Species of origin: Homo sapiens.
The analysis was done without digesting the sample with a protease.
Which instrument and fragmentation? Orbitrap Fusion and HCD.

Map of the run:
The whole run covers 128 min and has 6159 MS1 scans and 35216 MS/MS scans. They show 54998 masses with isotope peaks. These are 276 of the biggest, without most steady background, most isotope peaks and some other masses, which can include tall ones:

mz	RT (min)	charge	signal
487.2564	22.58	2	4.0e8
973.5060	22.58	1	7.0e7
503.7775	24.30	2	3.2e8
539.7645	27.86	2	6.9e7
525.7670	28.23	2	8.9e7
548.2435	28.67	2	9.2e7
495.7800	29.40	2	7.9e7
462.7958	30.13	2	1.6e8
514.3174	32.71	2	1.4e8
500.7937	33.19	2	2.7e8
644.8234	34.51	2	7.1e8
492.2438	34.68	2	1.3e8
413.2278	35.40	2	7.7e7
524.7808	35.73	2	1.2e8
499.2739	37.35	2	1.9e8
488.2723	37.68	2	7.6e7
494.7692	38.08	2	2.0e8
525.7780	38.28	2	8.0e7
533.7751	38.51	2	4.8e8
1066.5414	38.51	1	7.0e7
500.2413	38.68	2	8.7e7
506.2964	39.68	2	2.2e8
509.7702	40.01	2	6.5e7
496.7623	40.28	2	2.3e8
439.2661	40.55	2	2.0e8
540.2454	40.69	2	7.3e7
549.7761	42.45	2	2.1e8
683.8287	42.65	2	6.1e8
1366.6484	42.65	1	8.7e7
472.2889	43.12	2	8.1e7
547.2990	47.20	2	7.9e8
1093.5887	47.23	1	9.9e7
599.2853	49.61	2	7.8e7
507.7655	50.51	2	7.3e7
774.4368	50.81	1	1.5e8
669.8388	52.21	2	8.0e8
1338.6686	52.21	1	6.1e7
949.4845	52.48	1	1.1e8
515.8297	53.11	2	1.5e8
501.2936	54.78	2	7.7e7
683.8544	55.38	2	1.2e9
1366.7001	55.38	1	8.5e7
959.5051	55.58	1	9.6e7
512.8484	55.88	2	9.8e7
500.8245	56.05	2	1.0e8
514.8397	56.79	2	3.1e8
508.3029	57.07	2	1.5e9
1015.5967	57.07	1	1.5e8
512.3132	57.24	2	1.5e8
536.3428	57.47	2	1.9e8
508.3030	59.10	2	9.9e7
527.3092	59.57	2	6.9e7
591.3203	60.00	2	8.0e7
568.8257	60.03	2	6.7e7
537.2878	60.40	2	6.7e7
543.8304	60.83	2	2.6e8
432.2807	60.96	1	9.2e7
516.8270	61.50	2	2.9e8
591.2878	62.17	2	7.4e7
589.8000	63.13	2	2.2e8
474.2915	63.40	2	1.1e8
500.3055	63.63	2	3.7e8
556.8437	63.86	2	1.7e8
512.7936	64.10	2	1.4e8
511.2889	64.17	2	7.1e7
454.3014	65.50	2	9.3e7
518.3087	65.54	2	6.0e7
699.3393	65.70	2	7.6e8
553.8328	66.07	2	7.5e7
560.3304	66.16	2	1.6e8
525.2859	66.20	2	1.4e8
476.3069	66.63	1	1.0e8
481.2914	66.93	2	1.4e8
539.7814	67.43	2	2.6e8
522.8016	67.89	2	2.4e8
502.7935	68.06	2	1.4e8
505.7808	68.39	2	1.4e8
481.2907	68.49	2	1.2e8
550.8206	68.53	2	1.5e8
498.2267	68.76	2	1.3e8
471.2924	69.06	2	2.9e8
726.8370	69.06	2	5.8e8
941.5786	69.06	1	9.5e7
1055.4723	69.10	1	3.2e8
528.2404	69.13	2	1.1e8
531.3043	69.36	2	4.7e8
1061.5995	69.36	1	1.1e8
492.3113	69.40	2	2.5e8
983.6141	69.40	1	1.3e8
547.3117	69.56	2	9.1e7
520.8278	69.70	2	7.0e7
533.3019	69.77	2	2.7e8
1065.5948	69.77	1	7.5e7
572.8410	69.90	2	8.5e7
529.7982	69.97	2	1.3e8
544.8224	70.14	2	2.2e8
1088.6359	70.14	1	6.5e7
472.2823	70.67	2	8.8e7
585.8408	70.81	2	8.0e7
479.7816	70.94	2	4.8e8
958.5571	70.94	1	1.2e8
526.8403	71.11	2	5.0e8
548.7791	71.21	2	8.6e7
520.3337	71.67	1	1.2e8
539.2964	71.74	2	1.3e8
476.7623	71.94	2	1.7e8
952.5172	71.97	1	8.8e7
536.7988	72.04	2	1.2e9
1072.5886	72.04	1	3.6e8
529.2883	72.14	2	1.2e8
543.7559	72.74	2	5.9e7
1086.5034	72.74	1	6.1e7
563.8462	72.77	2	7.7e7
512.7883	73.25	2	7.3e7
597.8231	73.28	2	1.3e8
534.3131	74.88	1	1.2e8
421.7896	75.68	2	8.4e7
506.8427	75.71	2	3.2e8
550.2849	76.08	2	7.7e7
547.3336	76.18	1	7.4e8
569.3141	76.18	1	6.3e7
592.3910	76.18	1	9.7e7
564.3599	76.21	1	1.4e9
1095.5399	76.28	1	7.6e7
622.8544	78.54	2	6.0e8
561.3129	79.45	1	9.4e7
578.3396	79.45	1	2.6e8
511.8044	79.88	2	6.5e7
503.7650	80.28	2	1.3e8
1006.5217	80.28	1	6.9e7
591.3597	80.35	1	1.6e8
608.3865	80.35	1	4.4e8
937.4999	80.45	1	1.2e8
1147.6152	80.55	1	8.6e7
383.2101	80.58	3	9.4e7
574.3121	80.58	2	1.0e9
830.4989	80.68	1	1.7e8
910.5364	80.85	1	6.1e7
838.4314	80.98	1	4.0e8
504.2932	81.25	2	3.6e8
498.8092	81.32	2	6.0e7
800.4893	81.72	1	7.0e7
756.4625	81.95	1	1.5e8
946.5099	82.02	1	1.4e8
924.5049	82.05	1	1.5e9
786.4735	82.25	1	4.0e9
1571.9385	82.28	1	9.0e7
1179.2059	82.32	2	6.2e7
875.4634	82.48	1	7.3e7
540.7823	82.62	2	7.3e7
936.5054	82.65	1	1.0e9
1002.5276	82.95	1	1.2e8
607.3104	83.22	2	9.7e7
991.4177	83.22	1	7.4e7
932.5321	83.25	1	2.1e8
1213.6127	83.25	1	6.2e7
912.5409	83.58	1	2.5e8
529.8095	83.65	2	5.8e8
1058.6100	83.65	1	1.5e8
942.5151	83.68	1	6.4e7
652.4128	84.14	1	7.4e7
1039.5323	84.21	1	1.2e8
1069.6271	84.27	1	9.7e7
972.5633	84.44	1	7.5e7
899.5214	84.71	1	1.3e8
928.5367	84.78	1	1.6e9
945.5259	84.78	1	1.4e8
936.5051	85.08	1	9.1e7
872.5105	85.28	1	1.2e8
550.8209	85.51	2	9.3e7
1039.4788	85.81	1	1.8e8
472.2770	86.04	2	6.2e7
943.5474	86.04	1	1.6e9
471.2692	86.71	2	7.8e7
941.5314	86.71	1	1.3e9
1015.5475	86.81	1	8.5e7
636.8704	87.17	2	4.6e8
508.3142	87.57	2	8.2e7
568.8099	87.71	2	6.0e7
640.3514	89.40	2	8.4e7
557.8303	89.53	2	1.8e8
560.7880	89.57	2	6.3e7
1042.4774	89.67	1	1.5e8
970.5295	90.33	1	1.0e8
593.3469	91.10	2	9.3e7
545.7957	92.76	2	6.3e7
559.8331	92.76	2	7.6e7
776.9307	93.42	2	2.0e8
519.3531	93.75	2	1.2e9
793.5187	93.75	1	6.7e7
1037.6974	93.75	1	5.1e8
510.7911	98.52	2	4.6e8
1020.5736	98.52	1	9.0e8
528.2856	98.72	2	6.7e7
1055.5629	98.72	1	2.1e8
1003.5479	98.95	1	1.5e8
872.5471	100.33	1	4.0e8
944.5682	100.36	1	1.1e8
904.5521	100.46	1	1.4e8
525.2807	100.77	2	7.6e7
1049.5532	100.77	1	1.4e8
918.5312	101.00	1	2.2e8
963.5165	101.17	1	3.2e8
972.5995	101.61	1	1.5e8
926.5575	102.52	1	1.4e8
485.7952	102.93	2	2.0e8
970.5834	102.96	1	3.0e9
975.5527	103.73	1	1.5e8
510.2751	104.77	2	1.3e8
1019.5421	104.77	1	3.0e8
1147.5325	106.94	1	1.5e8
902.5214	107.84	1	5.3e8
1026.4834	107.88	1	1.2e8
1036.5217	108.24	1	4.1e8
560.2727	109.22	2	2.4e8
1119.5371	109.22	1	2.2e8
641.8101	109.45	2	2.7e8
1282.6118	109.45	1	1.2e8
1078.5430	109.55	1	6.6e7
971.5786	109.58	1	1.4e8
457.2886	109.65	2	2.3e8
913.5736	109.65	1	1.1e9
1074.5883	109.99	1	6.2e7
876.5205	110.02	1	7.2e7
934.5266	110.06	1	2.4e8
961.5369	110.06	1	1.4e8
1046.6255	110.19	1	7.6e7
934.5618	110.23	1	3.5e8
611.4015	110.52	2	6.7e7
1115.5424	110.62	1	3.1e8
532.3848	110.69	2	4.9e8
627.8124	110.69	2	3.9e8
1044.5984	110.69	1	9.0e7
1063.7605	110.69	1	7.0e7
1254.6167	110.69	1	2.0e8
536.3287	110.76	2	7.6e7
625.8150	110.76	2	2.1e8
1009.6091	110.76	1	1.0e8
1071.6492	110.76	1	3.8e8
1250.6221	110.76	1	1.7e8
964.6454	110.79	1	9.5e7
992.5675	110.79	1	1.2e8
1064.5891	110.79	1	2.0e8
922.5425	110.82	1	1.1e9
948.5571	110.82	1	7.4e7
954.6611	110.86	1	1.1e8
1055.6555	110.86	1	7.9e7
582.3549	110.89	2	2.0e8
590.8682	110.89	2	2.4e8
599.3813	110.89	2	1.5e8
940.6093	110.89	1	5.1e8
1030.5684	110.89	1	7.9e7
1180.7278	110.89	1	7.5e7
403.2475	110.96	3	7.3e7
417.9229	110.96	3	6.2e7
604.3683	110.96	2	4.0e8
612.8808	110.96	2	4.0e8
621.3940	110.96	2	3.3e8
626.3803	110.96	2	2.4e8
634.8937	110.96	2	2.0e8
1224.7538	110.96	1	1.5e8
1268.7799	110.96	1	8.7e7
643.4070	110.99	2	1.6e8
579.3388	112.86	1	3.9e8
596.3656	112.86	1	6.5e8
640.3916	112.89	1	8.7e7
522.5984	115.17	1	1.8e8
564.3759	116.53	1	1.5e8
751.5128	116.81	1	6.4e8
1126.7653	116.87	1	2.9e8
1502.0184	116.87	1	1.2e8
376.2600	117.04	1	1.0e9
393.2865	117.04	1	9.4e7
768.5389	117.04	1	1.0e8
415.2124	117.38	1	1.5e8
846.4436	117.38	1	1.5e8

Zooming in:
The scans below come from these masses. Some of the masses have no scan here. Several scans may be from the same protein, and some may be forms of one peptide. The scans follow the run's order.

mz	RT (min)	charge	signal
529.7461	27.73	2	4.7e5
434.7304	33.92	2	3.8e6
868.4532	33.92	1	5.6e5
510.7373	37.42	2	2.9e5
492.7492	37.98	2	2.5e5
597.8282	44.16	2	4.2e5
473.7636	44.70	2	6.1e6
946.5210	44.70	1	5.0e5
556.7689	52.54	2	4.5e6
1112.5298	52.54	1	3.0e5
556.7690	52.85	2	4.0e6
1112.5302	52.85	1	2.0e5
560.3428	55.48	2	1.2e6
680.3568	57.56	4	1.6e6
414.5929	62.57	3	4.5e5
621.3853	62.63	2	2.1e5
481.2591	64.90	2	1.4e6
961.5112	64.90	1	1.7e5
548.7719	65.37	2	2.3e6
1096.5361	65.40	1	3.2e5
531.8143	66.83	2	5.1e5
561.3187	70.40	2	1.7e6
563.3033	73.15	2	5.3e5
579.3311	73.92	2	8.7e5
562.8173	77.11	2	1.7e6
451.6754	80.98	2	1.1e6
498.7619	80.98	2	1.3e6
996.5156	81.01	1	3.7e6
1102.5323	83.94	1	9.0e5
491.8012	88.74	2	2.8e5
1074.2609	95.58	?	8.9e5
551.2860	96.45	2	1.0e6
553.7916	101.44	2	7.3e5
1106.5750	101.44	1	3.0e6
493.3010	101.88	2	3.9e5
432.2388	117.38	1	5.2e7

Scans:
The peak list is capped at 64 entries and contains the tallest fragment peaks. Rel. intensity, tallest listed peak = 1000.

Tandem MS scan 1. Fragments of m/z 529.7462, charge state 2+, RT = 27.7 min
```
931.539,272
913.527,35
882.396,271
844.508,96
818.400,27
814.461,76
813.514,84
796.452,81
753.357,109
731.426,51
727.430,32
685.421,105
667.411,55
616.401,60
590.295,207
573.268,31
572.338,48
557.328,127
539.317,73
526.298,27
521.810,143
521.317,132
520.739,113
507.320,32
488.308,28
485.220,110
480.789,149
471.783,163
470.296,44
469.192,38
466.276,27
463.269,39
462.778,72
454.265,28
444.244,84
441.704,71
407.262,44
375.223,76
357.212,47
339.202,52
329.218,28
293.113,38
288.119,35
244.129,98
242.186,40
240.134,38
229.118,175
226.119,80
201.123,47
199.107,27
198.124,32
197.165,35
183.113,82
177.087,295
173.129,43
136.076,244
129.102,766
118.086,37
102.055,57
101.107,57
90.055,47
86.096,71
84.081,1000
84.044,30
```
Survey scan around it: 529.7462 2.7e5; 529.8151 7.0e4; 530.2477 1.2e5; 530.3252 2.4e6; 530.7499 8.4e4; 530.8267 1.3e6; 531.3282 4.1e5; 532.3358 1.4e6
Sequences that fit:
#1 KM(ox)SNIYESA (prob. 99%)
From: Copine-4 (CPNE4, Q96A23)
Fragment ions: immonium E-H2O (84.044), immonium K-NH3 (84.081), immonium L/I (86.096), y1+ (90.055), a1+ (101.107), immonium E (102.055), immonium Y (136.076), y2+ (177.087), y3-H2O+ (288.119), b7++ (441.704), y4+ (469.192), b8++ (485.220), precursor-H2O++ (520.739), b5-CH4SO+ (526.298), b5-NH3+ (573.268), b5+ (590.295), b6+ (753.357), b7-CH4SO+ (818.400), b7+ (882.396)
Probably mixed in: KSLDKLKEV, 2+, precursor 530.33. Ions: y1+ (118.086), b3+ (329.218), y3+ (375.223), b4+ (444.244), y4+ (488.308), b5+ (572.338), y5+ (616.401), b6+ (685.421), y6+ (731.426), b7+ (813.514), y7+ (844.508), y8+ (931.539)

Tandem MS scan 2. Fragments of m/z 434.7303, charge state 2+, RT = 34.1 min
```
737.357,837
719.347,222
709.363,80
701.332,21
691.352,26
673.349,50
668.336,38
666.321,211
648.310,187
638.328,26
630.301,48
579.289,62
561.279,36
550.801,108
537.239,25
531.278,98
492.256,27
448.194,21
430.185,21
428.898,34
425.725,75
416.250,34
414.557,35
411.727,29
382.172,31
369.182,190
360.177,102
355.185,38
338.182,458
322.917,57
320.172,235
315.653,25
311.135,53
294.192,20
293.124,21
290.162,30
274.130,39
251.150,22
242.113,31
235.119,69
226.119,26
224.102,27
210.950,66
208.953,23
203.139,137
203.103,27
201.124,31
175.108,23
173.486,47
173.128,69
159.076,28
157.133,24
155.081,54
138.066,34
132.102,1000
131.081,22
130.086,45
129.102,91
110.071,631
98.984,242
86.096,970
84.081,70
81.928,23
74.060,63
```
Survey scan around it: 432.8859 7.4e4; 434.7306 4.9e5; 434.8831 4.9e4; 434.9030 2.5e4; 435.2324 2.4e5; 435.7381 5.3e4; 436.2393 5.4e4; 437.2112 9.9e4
Sequences that fit:
#1 SLHPGSSAL (prob. 99%)
From: Branched-chain-amino-acid aminotransferase, cytosolic (BCAT1, P54687)
Fragment ions: immonium L/I (86.096), immonium H (110.071), internal-SA-CO (131.081), y1+ (132.102), internal-PG (155.081), internal-SA (159.076), a2+ (173.128), b2+ (201.124), y2+ (203.139), internal-PGS-H2O (224.102), internal-HP (235.119), internal-PGS (242.113), internal-LH (251.150), b3-H2O+ (320.172), b3+ (338.182), b8-H2O++ (360.177), b8++ (369.182), precursor-H2O++ (425.725), b5+ (492.256), y6+ (531.278), b6-H2O+ (561.279), b6+ (579.289), a7+ (638.328), b7-H2O+ (648.310), b7+ (666.321), y7+ (668.336), a8+ (709.363), b8-H2O+ (719.347), b8+ (737.357)

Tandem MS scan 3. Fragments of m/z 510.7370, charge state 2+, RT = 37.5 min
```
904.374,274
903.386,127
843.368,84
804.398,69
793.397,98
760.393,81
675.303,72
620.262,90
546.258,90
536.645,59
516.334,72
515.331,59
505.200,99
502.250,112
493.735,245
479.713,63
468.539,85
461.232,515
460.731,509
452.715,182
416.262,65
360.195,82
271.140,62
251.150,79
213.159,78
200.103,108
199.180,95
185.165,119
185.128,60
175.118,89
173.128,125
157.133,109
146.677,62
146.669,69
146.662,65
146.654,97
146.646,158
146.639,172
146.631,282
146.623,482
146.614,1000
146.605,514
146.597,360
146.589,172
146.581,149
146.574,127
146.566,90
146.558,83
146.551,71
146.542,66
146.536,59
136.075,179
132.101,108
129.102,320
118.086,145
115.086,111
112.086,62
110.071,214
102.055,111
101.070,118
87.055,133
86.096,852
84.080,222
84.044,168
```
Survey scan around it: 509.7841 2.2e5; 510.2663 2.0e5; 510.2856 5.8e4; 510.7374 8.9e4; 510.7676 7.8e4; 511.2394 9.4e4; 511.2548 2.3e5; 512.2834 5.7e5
Sequences that fit:
#1 VLM(ox)GEENNV (prob. 70%)
#2 something unlisted (prob. 30%)
From: Rho guanine nucleotide exchange factor 12 (ARHGEF12, Q9NZN5), if the peptide is right
Fragment ions: immonium E-H2O (84.044), immonium L/I (86.096), immonium N (87.055), immonium E (102.055), y1+ (118.086), a2+ (185.165), b2+ (213.159), b3+ (360.195), b5+ (546.258), b6+ (675.303), b8+ (903.386), y8-NH3+ (904.374)

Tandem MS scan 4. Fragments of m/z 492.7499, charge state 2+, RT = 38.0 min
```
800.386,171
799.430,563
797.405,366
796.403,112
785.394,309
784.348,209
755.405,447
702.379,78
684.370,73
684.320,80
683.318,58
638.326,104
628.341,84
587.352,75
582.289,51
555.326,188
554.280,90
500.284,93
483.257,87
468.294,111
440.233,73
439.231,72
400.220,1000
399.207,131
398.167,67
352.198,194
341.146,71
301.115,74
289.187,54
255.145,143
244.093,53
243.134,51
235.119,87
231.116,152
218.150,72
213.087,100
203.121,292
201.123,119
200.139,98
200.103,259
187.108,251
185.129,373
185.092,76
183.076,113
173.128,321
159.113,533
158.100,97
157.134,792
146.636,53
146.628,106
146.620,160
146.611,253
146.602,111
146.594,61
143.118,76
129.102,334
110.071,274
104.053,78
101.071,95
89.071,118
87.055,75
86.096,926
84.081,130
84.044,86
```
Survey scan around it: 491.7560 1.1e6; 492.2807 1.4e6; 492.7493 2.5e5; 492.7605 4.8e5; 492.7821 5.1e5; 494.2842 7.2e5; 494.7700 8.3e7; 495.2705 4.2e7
Sequences that fit:
#1 AQFSAQPHV (prob. 90%)
From: Abl interactor 1 (ABI1, Q8IZP0)
Fragment ions: immonium Q-NH3 (84.044), immonium Q (101.071), immonium H (110.071), b2-NH3+ (183.076), b2+ (200.103), y2+ (255.145), y3+ (352.198), y6+ (638.326), y7+ (785.394)
Probably mixed in: ALPDQGIAKA, 2+, precursor 492.28. Ions: b2+ (185.129), y2+ (218.150), y3+ (289.187), b6+ (582.289), y6+ (587.352), y7+ (702.379), y8+ (799.430)

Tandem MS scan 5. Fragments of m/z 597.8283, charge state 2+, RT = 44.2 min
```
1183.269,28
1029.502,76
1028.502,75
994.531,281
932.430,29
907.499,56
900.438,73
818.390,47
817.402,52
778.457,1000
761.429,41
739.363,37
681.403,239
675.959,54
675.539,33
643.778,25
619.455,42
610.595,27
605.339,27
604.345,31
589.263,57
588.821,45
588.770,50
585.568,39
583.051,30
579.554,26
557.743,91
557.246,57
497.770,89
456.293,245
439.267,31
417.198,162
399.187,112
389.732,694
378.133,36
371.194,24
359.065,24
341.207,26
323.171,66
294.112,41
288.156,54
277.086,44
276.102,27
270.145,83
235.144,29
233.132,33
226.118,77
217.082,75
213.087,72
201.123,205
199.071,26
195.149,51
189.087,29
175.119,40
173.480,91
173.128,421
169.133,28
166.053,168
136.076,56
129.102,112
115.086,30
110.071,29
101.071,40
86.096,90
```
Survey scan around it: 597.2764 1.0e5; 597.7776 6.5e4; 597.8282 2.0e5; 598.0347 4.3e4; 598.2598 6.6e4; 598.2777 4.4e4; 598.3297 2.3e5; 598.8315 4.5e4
Sequences that fit:
#1 SLSEPPQPLAR (prob. 99%)
From: Centrosome-associated protein 350 (CEP350, Q5VT06)
Fragment ions: immonium L/I (86.096), immonium Q (101.071), a2+ (173.128), y1+ (175.119), internal-SE-CO (189.087), internal-SE-H2O (199.071), b2+ (201.123), internal-SE (217.082), internal-PQ (226.118), b3-H2O+ (270.145), b3+ (288.156), internal-PPQ (323.171), y6++ (341.207), y7++ (389.732), b4-H2O+ (399.187), b4+ (417.198), y4-NH3+ (439.267), y4+ (456.293), y9++ (497.770), precursor-H2O++ (588.821), internal-PPQPLA (604.345), y6+ (681.403), b7+ (739.363), y7-NH3+ (761.429), y7+ (778.457), y8+ (907.499), y9+ (994.531)

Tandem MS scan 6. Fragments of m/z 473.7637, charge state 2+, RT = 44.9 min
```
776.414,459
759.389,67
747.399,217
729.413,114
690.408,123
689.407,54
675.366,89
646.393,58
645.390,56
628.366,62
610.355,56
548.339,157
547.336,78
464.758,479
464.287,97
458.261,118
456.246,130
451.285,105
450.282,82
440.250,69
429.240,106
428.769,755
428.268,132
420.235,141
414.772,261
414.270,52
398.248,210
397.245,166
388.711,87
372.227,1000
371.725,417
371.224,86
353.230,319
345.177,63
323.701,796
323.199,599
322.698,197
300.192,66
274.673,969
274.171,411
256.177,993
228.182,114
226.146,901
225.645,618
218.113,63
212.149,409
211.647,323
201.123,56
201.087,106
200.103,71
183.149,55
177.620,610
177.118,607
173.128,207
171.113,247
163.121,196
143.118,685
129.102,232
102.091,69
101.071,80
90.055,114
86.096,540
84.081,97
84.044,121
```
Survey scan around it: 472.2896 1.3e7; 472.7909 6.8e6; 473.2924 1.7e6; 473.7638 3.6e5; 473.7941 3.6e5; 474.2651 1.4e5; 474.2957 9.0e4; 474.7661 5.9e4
Sequences that fit:
#1 GLTDKLTQA (prob. 99%)
From: Purine nucleoside phosphorylase (PNP, P00491)
Fragment ions: immonium Q-NH3 (84.044), immonium K-NH3 (84.081), immonium L/I (86.096), y1+ (90.055), immonium Q (101.071), a2+ (143.118), b2+ (171.113), y2-H2O+ (200.103), y2-NH3+ (201.087), y2+ (218.113), internal-TDK (345.177), y7++ (388.711), b8-H2O++ (420.235), b8++ (429.240), internal-LTDK (458.261), precursor-H2O++ (464.758), b6-H2O+ (610.355), b6+ (628.366), y6+ (675.366), b7+ (729.413), y7-NH3+ (759.389), y7+ (776.414)
Probably mixed in: RVPPPPPIA, 2+, precursor 472.29. Ions: b2+ (256.177), y3+ (300.192), b3+ (353.230), y4+ (397.245), b4+ (450.282), b5+ (547.336)

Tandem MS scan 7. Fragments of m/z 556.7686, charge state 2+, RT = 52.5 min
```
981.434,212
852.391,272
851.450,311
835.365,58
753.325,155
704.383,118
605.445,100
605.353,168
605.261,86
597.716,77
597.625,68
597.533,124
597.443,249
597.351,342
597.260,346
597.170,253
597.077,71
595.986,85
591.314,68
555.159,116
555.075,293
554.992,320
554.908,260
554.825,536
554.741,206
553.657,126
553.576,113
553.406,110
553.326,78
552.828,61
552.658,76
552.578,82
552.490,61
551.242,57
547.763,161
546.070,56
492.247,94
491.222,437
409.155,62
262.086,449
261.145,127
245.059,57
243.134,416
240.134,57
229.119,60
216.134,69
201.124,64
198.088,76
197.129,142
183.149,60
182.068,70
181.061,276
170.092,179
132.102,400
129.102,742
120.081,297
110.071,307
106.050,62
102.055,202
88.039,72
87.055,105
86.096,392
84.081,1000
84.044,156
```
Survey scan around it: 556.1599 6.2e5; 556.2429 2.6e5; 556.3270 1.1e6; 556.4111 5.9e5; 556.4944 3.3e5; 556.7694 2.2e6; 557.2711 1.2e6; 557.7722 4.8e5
Sequences that fit:
#1 NM(ox)FSKEVEL (prob. 99%)
From: Neurofibromin (NF1, P21359)
Fragment ions: immonium E-H2O (84.044), immonium K-NH3 (84.081), immonium L/I (86.096), a1+ (87.055), immonium E (102.055), immonium F (120.081), y1+ (132.102), b2-CH4SO+ (198.088), y2-H2O+ (243.134), b2-NH3+ (245.059), y2+ (261.145), b2+ (262.086), b3+ (409.155), b8++ (491.222), internal-FSKE (492.247), precursor-H2O++ (547.763), y6+ (704.383), b6+ (753.325), b7-NH3+ (835.365), y7+ (851.450), b7+ (852.391), b8+ (981.434)

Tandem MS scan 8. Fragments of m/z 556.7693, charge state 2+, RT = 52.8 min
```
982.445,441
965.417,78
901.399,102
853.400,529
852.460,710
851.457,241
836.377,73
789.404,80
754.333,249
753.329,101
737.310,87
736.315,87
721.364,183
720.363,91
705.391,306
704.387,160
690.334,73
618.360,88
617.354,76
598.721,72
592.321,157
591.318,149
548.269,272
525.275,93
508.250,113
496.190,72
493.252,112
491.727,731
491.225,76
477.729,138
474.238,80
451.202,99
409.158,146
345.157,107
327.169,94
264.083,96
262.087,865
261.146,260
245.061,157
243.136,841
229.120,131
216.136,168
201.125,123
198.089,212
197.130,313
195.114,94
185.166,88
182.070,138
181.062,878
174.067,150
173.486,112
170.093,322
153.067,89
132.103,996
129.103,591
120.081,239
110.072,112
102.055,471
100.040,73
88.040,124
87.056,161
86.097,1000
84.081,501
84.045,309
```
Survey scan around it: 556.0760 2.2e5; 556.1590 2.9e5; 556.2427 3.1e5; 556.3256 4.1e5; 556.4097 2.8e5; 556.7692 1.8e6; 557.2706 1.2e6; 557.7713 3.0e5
Same precursor as scan 7 and at about the same time. Recurring here: scan 7's b2+, b3+, b6+, b8++, y1+, y2+, y6+ and y7+.
Sequences that fit:
#1 NM(ox)FSKEVEL (prob. 99%)
From: Neurofibromin (NF1, P21359)
Fragment ions: immonium E-H2O (84.045), immonium K-NH3 (84.081), immonium L/I (86.097), a1+ (87.056), immonium E (102.055), immonium F (120.081), y1+ (132.103), b2-CH4SO+ (198.089), y2-H2O+ (243.136), b2-NH3+ (245.061), y2+ (261.146), b2+ (262.087), b3-CH4SO+ (345.157), b3+ (409.158), b8++ (491.225), b4+ (496.190), y5+ (617.354), y6+ (704.387), b6+ (753.329), y7+ (851.457)

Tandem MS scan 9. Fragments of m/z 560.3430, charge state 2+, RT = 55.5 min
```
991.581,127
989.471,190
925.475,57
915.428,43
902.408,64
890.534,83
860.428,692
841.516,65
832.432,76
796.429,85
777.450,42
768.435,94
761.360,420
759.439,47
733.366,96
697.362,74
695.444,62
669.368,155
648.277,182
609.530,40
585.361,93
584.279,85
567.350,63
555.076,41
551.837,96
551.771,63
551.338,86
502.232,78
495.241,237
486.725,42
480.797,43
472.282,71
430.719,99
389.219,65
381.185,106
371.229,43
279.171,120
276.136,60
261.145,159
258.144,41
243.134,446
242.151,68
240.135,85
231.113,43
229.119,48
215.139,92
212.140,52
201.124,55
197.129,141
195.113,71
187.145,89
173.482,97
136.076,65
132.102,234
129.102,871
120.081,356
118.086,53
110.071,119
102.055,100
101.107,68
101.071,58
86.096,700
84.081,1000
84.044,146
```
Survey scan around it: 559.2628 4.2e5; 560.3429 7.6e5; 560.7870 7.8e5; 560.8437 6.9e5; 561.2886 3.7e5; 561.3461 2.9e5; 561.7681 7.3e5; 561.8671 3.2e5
Sequences that fit:
#1 KTLEKIQFI (prob. 90%)
#2 KTEILKQFL (prob. 5%)
From: Rho GTPase-activating protein 5 (ARHGAP5, Q13017)
Fragment ions for the first candidate: immonium E-H2O (84.044), immonium K-NH3 (84.081), immonium L/I (86.096), immonium Q (101.071), a1+ (101.107), immonium E (102.055), immonium F (120.081), y1+ (132.102), b2-H2O+ (212.140), y2+ (279.171), internal-LEK (371.229), y3-H2O+ (389.219), b4+ (472.282), precursor-H2O++ (551.338), precursor-H2O++ isotope (551.837), b6-H2O+ (695.444), y6-H2O+ (759.439), y6+ (777.450), b7+ (841.516), y7+ (890.534), y8+ (991.581)
Probably mixed in: RTM(ox)ENLVEL, 2+, precursor 560.79. Ions: y2+ (261.145), b5+ (648.277), b6+ (761.360), b7+ (860.428), b8+ (989.471)

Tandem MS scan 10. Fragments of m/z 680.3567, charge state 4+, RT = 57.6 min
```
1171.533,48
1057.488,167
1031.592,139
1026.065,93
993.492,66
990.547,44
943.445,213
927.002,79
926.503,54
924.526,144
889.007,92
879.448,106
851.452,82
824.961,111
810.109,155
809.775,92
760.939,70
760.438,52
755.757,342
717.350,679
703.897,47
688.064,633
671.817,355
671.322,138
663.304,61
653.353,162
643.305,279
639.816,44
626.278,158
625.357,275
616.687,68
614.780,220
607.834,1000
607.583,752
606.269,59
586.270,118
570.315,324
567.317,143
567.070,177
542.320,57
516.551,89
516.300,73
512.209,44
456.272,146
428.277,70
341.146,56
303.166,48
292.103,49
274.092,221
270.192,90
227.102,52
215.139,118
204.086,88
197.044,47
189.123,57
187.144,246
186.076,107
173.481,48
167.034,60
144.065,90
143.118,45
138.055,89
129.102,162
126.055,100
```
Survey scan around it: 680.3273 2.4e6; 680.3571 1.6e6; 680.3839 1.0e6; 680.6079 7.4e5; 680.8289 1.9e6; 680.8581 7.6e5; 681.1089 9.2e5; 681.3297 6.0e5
Sequences that fit: no confident match
A peptide near this m/z would explain some peaks: RLWNM(ox)PENNGL, 2+, precursor 680.33. Ions: y2+ (189.123), b2+ (270.192), y3+ (303.166), b3+ (456.272), b4+ (570.315), y6+ (643.305), b5+ (717.350), b7+ (943.445), b8+ (1057.488), b9+ (1171.533)

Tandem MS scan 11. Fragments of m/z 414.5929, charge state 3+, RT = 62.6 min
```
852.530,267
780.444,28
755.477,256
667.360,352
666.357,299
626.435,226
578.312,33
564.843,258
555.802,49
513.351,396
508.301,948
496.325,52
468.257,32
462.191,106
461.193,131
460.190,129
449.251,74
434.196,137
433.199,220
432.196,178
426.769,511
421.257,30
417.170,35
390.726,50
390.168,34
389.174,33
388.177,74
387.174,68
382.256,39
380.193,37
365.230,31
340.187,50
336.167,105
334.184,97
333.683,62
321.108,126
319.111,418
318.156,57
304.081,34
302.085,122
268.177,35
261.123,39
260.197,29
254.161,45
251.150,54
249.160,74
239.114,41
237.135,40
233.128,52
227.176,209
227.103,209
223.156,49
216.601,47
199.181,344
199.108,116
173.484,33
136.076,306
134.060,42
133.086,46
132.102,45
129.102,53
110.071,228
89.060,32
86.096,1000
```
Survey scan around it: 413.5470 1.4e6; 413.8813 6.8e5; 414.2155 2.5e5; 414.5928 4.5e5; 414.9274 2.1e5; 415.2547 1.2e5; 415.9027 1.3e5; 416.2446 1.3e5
Sequences that fit:
#1 ILYPEIPRKL (prob. 99%)
From: Bifunctional polynucleotide phosphatase/kinase (PNKP, Q96T60)
Fragment ions: immonium L/I (86.096), y1+ (132.102), immonium Y (136.076), internal-PE-CO (199.108), a2+ (199.181), internal-PE (227.103), b2+ (227.176), internal-YP-CO (233.128), internal-PR (254.161), y2+ (260.197), internal-YP (261.123), internal-PEI (340.187), internal-PRK (382.256), internal-YPE (390.168), y7++ (426.769), y4-NH3+ (496.325), y8++ (508.301), y4+ (513.351), y9++ (564.843), y5+ (626.435), y6+ (755.477), y7+ (852.530)

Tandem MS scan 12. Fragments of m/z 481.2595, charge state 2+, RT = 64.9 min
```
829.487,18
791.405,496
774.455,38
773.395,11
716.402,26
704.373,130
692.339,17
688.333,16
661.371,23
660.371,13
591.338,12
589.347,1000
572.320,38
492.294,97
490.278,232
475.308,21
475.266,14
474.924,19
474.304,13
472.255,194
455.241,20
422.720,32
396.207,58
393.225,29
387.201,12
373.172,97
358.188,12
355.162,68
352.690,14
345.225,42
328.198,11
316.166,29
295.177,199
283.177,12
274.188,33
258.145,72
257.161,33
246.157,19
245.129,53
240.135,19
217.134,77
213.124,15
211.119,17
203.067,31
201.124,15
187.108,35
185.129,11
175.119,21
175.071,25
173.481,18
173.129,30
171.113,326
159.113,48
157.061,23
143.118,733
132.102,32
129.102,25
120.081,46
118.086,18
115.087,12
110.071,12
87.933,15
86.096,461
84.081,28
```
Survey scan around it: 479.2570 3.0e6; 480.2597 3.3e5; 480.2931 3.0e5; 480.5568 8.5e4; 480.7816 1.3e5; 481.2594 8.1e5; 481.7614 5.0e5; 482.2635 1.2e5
Sequences that fit:
#1 GLSDPFARV (prob. 99%)
From: Otoferlin (OTOF, Q9HC10)
Fragment ions: immonium L/I (86.096), y1+ (118.086), immonium F (120.081), a2+ (143.118), b2+ (171.113), internal-LS-CO (173.129), internal-SD-CO (175.071), internal-LS (201.124), internal-SD (203.067), internal-PF-CO (217.134), b3-H2O+ (240.135), internal-PF (245.129), y2-NH3+ (257.161), b3+ (258.145), y2+ (274.188), y5++ (295.177), internal-PFA (316.166), y3-NH3+ (328.198), y3+ (345.225), y6++ (352.690), b4-H2O+ (355.162), b4+ (373.172), y7-H2O++ (387.201), y7++ (396.207), b8++ (422.720), precursor-H2O++ (472.255), y4-NH3+ (475.266), y4+ (492.294), y5-NH3+ (572.320), y5+ (589.347), b7+ (688.333), y6+ (704.373), y7-H2O+ (773.395), y7+ (791.405)

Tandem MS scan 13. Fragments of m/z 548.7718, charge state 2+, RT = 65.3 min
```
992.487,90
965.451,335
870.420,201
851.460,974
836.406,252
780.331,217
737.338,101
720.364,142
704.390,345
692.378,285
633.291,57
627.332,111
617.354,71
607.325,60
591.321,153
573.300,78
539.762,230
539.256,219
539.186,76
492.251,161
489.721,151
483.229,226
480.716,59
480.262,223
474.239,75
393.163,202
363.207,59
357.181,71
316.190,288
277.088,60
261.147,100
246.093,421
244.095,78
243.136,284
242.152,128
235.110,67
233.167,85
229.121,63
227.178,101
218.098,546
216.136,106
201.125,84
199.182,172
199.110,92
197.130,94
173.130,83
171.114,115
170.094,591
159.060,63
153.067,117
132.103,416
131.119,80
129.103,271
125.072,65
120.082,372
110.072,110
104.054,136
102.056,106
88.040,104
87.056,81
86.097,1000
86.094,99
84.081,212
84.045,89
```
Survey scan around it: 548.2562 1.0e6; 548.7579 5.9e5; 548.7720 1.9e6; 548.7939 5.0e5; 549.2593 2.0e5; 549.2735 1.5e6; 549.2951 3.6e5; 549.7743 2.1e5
Against scan 7, this peptide measures about 15.99 Da lighter. Recurring here: that scan's y1+, y2+, y6+ and y7+. Moved by the same mass: that scan's b2+ to 246.093, b3+ to 393.163, b6+ to 737.338, b7+ to 836.406, b8+ to 965.451.
Sequences that fit:
#1 NMFSKEVEL (prob. 99%)
From: Neurofibromin (NF1, P21359)
Fragment ions: immonium E-H2O (84.045), immonium K-NH3 (84.081), immonium L/I (86.097), a1+ (87.056), immonium E (102.056), immonium M (104.054), immonium F (120.082), y1+ (132.103), internal-EV-CO (201.125), internal-SK (216.136), a2+ (218.098), internal-EV (229.121), internal-FS (235.110), y2-H2O+ (243.136), b2+ (246.093), y2+ (261.147), internal-FSK (363.207), b3+ (393.163), b8++ (483.229), internal-FSKE (492.251), y5+ (617.354), y6+ (704.390), b6+ (737.338), b7+ (836.406), y7+ (851.460), b8+ (965.451)
Probably mixed in: IQDFEM(ox)PTV, 2+, precursor 548.26. Ions: b2+ (242.152), y3+ (316.190), b3+ (357.181), b5+ (633.291), b6+ (780.331)

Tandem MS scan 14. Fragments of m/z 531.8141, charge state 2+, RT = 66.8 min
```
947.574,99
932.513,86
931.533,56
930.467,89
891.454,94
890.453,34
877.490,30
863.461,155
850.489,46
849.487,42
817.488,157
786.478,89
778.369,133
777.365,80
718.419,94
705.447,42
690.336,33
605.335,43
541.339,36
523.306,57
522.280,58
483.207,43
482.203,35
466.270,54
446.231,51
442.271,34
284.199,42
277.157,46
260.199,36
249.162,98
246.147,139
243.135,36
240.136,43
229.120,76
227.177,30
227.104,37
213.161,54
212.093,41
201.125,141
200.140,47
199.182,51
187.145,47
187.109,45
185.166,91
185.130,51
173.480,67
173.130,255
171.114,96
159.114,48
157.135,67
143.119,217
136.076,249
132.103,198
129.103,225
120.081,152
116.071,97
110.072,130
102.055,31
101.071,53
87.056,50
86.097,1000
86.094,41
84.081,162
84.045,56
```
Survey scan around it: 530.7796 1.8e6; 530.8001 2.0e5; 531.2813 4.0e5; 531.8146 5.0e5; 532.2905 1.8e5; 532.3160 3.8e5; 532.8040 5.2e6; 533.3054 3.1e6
Sequences that fit:
#1 YLKEALVNI (prob. 98%)
From: Exocyst complex component 2 (EXOC2, Q96KP1)
Fragment ions: immonium E-H2O (84.045), immonium K-NH3 (84.081), immonium L/I (86.097), immonium N (87.056), immonium E (102.055), y1+ (132.103), immonium Y (136.076), y2-NH3+ (229.120), y2+ (246.147), a2+ (249.162), b2+ (277.157), internal-ALV (284.199), internal-LKEA (442.271), b8++ (466.270), precursor-NH3++ (523.306), b5+ (605.335), b6+ (718.419), y7+ (786.478), b7+ (817.488), b8+ (931.533)

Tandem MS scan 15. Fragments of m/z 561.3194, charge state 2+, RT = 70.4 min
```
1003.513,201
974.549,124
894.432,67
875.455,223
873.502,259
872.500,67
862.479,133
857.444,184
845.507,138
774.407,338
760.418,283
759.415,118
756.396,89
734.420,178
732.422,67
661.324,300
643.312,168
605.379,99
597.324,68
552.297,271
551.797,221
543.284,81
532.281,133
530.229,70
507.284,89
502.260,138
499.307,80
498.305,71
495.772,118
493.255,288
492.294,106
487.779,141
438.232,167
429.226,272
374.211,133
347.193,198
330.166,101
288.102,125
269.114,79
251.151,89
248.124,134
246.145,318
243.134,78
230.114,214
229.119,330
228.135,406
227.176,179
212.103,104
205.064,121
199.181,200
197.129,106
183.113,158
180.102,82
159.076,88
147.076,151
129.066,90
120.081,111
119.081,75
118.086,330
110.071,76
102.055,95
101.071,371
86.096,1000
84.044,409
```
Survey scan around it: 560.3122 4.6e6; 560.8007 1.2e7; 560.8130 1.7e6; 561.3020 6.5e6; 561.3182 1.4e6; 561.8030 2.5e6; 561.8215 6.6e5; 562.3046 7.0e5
Sequences that fit:
#1 HLLQLEQQL (prob. 99%)
From: RAD50-interacting protein 1 (RINT1, Q6NUQ1)
Fragment ions: immonium E-H2O (84.044), immonium L/I (86.096), immonium Q (101.071), immonium E (102.055), immonium H (110.071), y2-NH3+ (243.134), b2+ (251.151), b4+ (492.294), b8++ (495.772), b5+ (605.379), b6+ (734.420), b7+ (862.479)

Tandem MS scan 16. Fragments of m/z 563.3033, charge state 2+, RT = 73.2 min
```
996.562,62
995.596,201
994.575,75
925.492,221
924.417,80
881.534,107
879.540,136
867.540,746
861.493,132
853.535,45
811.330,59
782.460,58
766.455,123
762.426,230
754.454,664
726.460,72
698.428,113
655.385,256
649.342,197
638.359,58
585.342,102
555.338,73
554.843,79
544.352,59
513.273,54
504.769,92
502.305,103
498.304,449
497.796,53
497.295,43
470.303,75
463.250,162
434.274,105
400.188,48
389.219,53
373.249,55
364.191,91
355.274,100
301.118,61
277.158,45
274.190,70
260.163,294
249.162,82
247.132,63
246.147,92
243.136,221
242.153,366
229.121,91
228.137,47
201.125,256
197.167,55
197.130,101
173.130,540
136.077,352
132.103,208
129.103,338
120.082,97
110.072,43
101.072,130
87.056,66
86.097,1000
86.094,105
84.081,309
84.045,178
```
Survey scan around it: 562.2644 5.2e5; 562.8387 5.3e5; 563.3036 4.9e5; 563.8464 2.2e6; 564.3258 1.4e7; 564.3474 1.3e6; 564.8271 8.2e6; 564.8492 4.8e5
Sequences that fit:
#1 SLYLM(ox)LDRV (prob. 99%)
From: Alpha-mannosidase 2x (MAN2A2, P49641)
Fragment ions: immonium L/I (86.097), immonium Y (136.077), a2+ (173.130), b2+ (201.125), y2+ (274.190), b3+ (364.191), y3+ (389.219), y7++ (463.250), y4+ (502.305), b8++ (504.769), y5-CH4SO+ (585.342), y5+ (649.342), y6-CH4SO+ (698.428), y6+ (762.426), y7-CH4SO+ (861.493), y7+ (925.492)
Probably mixed in: KLIDGQVIQL, 2+, precursor 563.85. Ions: y1+ (132.103), y2+ (260.163), b3+ (355.274), y3+ (373.249), b4+ (470.303), b6+ (655.385), b7+ (754.454), b8+ (867.540), b9+ (995.596)

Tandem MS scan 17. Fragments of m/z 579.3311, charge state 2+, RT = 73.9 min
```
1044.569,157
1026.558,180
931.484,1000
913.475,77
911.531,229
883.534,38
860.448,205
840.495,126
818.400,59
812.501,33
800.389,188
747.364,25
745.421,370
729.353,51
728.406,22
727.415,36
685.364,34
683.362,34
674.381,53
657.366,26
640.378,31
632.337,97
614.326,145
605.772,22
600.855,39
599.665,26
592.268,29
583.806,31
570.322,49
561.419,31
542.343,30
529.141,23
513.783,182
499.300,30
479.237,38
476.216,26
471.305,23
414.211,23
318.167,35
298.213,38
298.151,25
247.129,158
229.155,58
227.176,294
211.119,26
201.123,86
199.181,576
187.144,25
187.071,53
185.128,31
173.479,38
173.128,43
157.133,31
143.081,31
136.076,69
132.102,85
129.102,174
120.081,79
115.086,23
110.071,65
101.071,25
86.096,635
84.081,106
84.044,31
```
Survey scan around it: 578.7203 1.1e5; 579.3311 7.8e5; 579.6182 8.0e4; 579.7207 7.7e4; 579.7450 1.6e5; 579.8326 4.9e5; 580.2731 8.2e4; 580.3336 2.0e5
Sequences that fit:
#1 LLADARSLADI (prob. 99%)
From: Proteasome subunit alpha type-3 (PSMA3, P25788)
Fragment ions: immonium L/I (86.096), y1+ (132.102), internal-LA-CO (157.133), internal-SL-CO (173.128), internal-LA (185.128), internal-AD (187.071), a2+ (199.181), internal-SL (201.123), b2+ (227.176), y2+ (247.129), b3+ (298.213), y3+ (318.167), internal-ADAR (414.211), b10++ (513.783), precursor-H2O++ (570.322), b6+ (640.378), y6+ (674.381), b7+ (727.415), y7+ (745.421), a8+ (812.501), b8+ (840.495), y8+ (860.448), a9+ (883.534), b9+ (911.531), y9-H2O+ (913.475), y9+ (931.484), b10+ (1026.558), y10+ (1044.569)

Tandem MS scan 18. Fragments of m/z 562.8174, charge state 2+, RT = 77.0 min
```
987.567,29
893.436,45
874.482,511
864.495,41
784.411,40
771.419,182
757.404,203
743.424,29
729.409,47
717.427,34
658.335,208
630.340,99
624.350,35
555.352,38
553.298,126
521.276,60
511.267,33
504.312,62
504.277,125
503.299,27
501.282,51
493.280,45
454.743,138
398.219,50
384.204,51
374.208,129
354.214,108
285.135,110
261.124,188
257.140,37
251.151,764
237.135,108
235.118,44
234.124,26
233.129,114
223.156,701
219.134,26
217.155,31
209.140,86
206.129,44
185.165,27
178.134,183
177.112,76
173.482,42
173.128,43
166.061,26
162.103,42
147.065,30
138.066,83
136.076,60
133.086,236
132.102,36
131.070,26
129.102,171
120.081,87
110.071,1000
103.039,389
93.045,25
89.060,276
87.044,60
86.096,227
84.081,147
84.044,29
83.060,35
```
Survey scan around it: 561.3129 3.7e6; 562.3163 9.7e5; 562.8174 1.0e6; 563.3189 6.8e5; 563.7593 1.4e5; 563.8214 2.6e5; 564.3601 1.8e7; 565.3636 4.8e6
Sequences that fit:
#1 HLPYLFHVV (prob. 99%)
From: Neurofibromin (NF1, P21359)
Fragment ions: immonium L/I (86.096), immonium H (110.071), immonium F (120.081), immonium Y (136.076), internal-HV-CO (209.140), y2+ (217.155), a2+ (223.156), internal-PY-CO (233.129), internal-HV (237.135), b2+ (251.151), internal-FH-CO (257.140), internal-PY (261.124), internal-FH (285.135), y3+ (354.214), internal-LPY (374.208), internal-FHV (384.204), internal-LFH (398.219), b7++ (454.743), y4+ (501.282), b8++ (504.277), b4+ (511.267), internal-PYLF (521.276), b5+ (624.350), internal-PYLFH (658.335), a6+ (743.424), internal-PYLFHV (757.404), b6+ (771.419), y7+ (874.482), y8+ (987.567)

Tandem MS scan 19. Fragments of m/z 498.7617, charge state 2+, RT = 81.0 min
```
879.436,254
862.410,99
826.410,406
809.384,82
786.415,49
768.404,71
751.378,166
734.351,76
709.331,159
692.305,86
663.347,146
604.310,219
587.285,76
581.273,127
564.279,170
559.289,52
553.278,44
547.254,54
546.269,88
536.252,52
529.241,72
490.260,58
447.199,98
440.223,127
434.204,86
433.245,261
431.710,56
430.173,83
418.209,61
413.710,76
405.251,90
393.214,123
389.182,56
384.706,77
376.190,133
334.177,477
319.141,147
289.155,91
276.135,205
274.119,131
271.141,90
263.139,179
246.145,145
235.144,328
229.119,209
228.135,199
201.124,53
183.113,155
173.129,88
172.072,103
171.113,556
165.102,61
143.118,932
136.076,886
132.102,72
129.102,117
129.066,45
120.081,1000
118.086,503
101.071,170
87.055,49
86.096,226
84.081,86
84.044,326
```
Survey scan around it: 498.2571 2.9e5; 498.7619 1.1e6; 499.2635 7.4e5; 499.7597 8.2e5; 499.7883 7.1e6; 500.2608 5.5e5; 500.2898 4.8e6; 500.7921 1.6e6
Sequences that fit:
#1 AVYVGNFQV (prob. 99%)
From: Protein LRATD2 (LRATD2, Q96KN1)
Fragment ions: immonium Q-NH3 (84.044), immonium N (87.055), immonium Q (101.071), y1+ (118.086), immonium F (120.081), immonium Y (136.076), a2+ (143.118), b2+ (171.113), internal-GN (172.072), y2-H2O+ (228.135), y2-NH3+ (229.119), internal-VY-CO (235.144), y2+ (246.145), internal-VY (263.139), internal-VGN (271.141), internal-FQ (276.135), internal-GNF (319.141), b3+ (334.177), y3-NH3+ (376.190), y3+ (393.214), a4+ (405.251), internal-VGNF (418.209), b4+ (433.245), internal-YVGN (434.204), internal-GNFQ (447.199), y5-NH3+ (547.254), y5+ (564.279), b6-NH3+ (587.285), b6+ (604.310), y6+ (663.347), b7-NH3+ (734.351), b7+ (751.378), y7-NH3+ (809.384), y7+ (826.410), b8-NH3+ (862.410), b8+ (879.436)

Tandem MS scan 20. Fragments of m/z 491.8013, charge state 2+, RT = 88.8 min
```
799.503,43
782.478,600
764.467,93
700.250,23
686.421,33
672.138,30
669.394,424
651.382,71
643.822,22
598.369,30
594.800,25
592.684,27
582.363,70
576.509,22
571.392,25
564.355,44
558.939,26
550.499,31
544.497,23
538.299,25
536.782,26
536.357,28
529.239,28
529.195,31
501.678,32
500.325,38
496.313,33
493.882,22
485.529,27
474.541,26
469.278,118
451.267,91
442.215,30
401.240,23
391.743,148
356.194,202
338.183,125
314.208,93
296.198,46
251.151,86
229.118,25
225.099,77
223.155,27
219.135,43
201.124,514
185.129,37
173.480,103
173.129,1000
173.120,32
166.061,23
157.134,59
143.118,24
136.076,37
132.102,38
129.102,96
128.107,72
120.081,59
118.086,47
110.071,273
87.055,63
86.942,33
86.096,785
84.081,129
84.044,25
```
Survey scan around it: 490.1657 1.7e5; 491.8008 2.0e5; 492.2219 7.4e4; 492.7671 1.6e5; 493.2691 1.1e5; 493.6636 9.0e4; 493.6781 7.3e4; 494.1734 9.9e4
Sequences that fit:
#1 SIIVTLHIS (prob. 85%)
#2 SLLSHLLSL (prob. 5%)
Fragment ions for the first candidate: immonium L/I (86.096), immonium H (110.071), a2+ (173.129), b2+ (201.124), y2+ (219.135), internal-LH-CO (223.155), internal-LH (251.151), b3-H2O+ (296.198), b3+ (314.208), y3-H2O+ (338.183), y3+ (356.194), y7++ (391.743), y4-H2O+ (451.267), y4+ (469.278), b5-H2O+ (496.313), y6-H2O+ (651.382), y6+ (669.394), b7+ (764.467), y7+ (782.478)

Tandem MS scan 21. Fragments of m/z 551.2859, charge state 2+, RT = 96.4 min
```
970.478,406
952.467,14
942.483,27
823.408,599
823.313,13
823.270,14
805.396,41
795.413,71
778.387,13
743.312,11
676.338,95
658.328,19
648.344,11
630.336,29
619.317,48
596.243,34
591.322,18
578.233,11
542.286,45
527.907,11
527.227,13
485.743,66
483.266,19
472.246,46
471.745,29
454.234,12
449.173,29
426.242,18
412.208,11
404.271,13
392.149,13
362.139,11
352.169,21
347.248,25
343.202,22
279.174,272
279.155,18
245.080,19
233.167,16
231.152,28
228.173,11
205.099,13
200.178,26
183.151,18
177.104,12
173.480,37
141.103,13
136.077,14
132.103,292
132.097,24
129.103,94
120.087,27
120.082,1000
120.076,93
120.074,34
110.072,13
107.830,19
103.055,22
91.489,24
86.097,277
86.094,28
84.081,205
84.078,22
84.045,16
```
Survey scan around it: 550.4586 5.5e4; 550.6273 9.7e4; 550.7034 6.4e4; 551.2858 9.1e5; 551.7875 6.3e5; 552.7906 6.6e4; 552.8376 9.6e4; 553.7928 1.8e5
Sequences that fit:
#1 KVDEFGFFL (prob. 99%)
From: 1-phosphatidylinositol 4,5-bisphosphate phosphodiesterase beta-4 (PLCB4, Q15147)
Fragment ions: immonium E-H2O (84.045), immonium K-NH3 (84.081), immonium L/I (86.097), immonium F (120.082), y1+ (132.103), internal-FG-CO (177.104), a2+ (200.178), internal-FG (205.099), b2+ (228.173), internal-DE (245.080), y2+ (279.174), b3+ (343.202), internal-FGF (352.169), internal-DEF (392.149), b7++ (412.208), y3+ (426.242), internal-DEFG (449.173), b4-H2O+ (454.234), b4+ (472.246), y4+ (483.266), b8++ (485.743), precursor-H2O++ (542.286), a5+ (591.322), b5+ (619.317), y5+ (630.336), a6+ (648.344), b6-H2O+ (658.328), b6+ (676.338), a7+ (795.413), b7-H2O+ (805.396), b7+ (823.408), a8+ (942.483), b8-H2O+ (952.467), b8+ (970.478)

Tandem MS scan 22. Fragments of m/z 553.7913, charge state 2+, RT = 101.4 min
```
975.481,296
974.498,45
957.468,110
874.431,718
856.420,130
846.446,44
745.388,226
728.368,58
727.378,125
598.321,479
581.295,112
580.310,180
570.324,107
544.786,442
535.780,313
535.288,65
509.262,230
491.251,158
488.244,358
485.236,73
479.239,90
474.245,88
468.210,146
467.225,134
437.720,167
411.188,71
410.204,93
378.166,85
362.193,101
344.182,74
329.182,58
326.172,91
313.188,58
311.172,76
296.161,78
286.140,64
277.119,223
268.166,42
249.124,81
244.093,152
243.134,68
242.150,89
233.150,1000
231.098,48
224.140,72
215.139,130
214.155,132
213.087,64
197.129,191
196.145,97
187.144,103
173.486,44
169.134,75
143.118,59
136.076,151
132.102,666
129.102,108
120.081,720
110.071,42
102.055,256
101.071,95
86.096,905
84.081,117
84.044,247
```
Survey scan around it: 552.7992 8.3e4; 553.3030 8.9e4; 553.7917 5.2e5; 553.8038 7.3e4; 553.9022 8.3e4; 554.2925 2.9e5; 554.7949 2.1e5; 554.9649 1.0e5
Sequences that fit:
#1 QLADGIFETL (prob. 99%)
From: Centrosome-associated protein 350 (CEP350, Q5VT06)
Fragment ions: immonium E-H2O (84.044), immonium L/I (86.096), a1+ (101.071), immonium E (102.055), immonium F (120.081), y1+ (132.102), internal-ET-H2O (213.087), a2+ (214.155), y2-H2O+ (215.139), b2-H2O+ (224.140), internal-ET (231.098), y2+ (233.150), b2+ (242.150), internal-ADG (244.093), internal-FE-CO (249.124), internal-FE (277.119), internal-DGI (286.140), b3-NH3+ (296.161), b3+ (313.188), y3-H2O+ (344.182), y3+ (362.193), internal-FET (378.166), b4-H2O+ (410.204), b4-NH3+ (411.188), b5-H2O+ (467.225), b5-NH3+ (468.210), b5+ (485.236), y4-H2O+ (491.251), y4+ (509.262), precursor-H2O++ (544.786), a6+ (570.324), b6-H2O+ (580.310), b6-NH3+ (581.295), b6+ (598.321), b7-H2O+ (727.378), b7-NH3+ (728.368), b7+ (745.388), b8-H2O+ (856.420), b8+ (874.431), b9-H2O+ (957.468), b9+ (975.481)

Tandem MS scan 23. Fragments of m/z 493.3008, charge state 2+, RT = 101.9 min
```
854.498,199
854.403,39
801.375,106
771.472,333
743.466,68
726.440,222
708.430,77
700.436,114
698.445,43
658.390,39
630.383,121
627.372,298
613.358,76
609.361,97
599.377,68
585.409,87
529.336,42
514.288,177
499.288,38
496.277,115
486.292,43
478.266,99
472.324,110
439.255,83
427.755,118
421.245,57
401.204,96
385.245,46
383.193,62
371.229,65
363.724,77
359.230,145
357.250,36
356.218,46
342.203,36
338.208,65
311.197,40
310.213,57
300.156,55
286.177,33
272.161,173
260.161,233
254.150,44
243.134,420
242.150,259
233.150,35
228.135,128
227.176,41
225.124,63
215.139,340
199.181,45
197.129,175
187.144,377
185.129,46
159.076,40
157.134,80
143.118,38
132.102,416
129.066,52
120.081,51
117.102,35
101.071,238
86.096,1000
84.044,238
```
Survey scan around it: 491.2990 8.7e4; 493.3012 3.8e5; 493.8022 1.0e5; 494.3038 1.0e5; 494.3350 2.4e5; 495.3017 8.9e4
Sequences that fit:
#1 ELITGLVQL (prob. 99%)
From: Neurofibromin (NF1, P21359)
Fragment ions: immonium E-H2O (84.044), immonium L/I (86.096), immonium Q (101.071), y1+ (132.102), internal-TG (159.076), internal-LI-CO (199.181), a2+ (215.139), b2-H2O+ (225.124), internal-LI (227.176), internal-VQ (228.135), y2-H2O+ (242.150), b2+ (243.134), internal-ITG-H2O (254.150), y2+ (260.161), internal-ITG (272.161), b3-H2O+ (338.208), y3-NH3+ (342.203), b3+ (356.218), y3+ (359.230), internal-TGLV (371.229), internal-LITG (385.245), b4-H2O+ (439.255), a5+ (486.292), b5-H2O+ (496.277), b5+ (514.288), y5+ (529.336), a6+ (599.377), b6-H2O+ (609.361), y6-NH3+ (613.358), b6+ (627.372), y6+ (630.383), a7+ (698.445), b7-H2O+ (708.430), b7+ (726.440), y7+ (743.466), b8+ (854.498)

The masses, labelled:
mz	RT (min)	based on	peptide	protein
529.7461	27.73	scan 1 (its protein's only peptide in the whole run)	KM(ox)SNIYESA	CPNE4 (rests on one peptide)
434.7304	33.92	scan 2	SLHPGSSAL	BCAT1
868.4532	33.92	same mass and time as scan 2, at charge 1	SLHPGSSAL	BCAT1
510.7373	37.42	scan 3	VLM(ox)GEENNV (uncertain)	ARHGEF12, if the peptide is right
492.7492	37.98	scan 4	AQFSAQPHV	ABI1
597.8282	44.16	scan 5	SLSEPPQPLAR	CEP350
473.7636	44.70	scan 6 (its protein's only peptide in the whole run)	GLTDKLTQA	PNP (rests on one peptide)
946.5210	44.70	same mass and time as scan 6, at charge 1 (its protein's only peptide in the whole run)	GLTDKLTQA	PNP (rests on one peptide)
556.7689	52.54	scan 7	NM(ox)FSKEVEL	NF1
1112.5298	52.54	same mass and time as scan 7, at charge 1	NM(ox)FSKEVEL	NF1
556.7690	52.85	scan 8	NM(ox)FSKEVEL	NF1
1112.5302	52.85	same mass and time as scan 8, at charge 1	NM(ox)FSKEVEL	NF1
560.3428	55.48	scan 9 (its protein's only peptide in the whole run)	KTLEKIQFI	ARHGAP5 (rests on one peptide)
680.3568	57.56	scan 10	unknown	-
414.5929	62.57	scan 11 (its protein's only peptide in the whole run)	ILYPEIPRKL	PNKP (rests on one peptide)
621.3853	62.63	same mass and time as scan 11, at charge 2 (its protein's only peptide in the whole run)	ILYPEIPRKL	PNKP (rests on one peptide)
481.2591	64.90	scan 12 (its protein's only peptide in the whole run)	GLSDPFARV	OTOF (rests on one peptide)
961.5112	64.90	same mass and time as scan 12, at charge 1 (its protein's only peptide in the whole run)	GLSDPFARV	OTOF (rests on one peptide)
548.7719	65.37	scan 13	NMFSKEVEL	NF1
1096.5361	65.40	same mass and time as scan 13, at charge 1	NMFSKEVEL	NF1
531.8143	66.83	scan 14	YLKEALVNI	EXOC2
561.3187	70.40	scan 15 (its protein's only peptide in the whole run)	HLLQLEQQL	RINT1 (rests on one peptide)
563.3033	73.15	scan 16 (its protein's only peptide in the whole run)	SLYLM(ox)LDRV	MAN2A2 (rests on one peptide)
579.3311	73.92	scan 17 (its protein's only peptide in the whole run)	LLADARSLADI	PSMA3 (rests on one peptide)
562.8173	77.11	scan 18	HLPYLFHVV	NF1
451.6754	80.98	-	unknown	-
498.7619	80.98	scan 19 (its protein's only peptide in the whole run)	AVYVGNFQV	LRATD2 (rests on one peptide)
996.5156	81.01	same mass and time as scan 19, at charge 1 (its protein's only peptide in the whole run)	AVYVGNFQV	LRATD2 (rests on one peptide)
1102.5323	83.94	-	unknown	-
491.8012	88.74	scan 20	SIIVTLHIS	-
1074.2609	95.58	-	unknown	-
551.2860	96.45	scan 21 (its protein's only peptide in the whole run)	KVDEFGFFL	PLCB4 (rests on one peptide)
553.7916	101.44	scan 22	QLADGIFETL	CEP350
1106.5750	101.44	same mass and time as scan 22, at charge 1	QLADGIFETL	CEP350
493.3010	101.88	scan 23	ELITGLVQL	NF1
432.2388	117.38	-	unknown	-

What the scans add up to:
- Scans 5 and 22: 2 peptides of Centrosome-associated protein 350 (CEP350, Q5VT06). These scans cover residues 715-725 and 3087-3096 of its 3117 residues.
- Scans 7, 8, 13, 18 and 23: 3 peptides of Neurofibromin (NF1, P21359). These scans cover residues 524-532, 1259-1267 and 2099-2107 of its 2839 residues.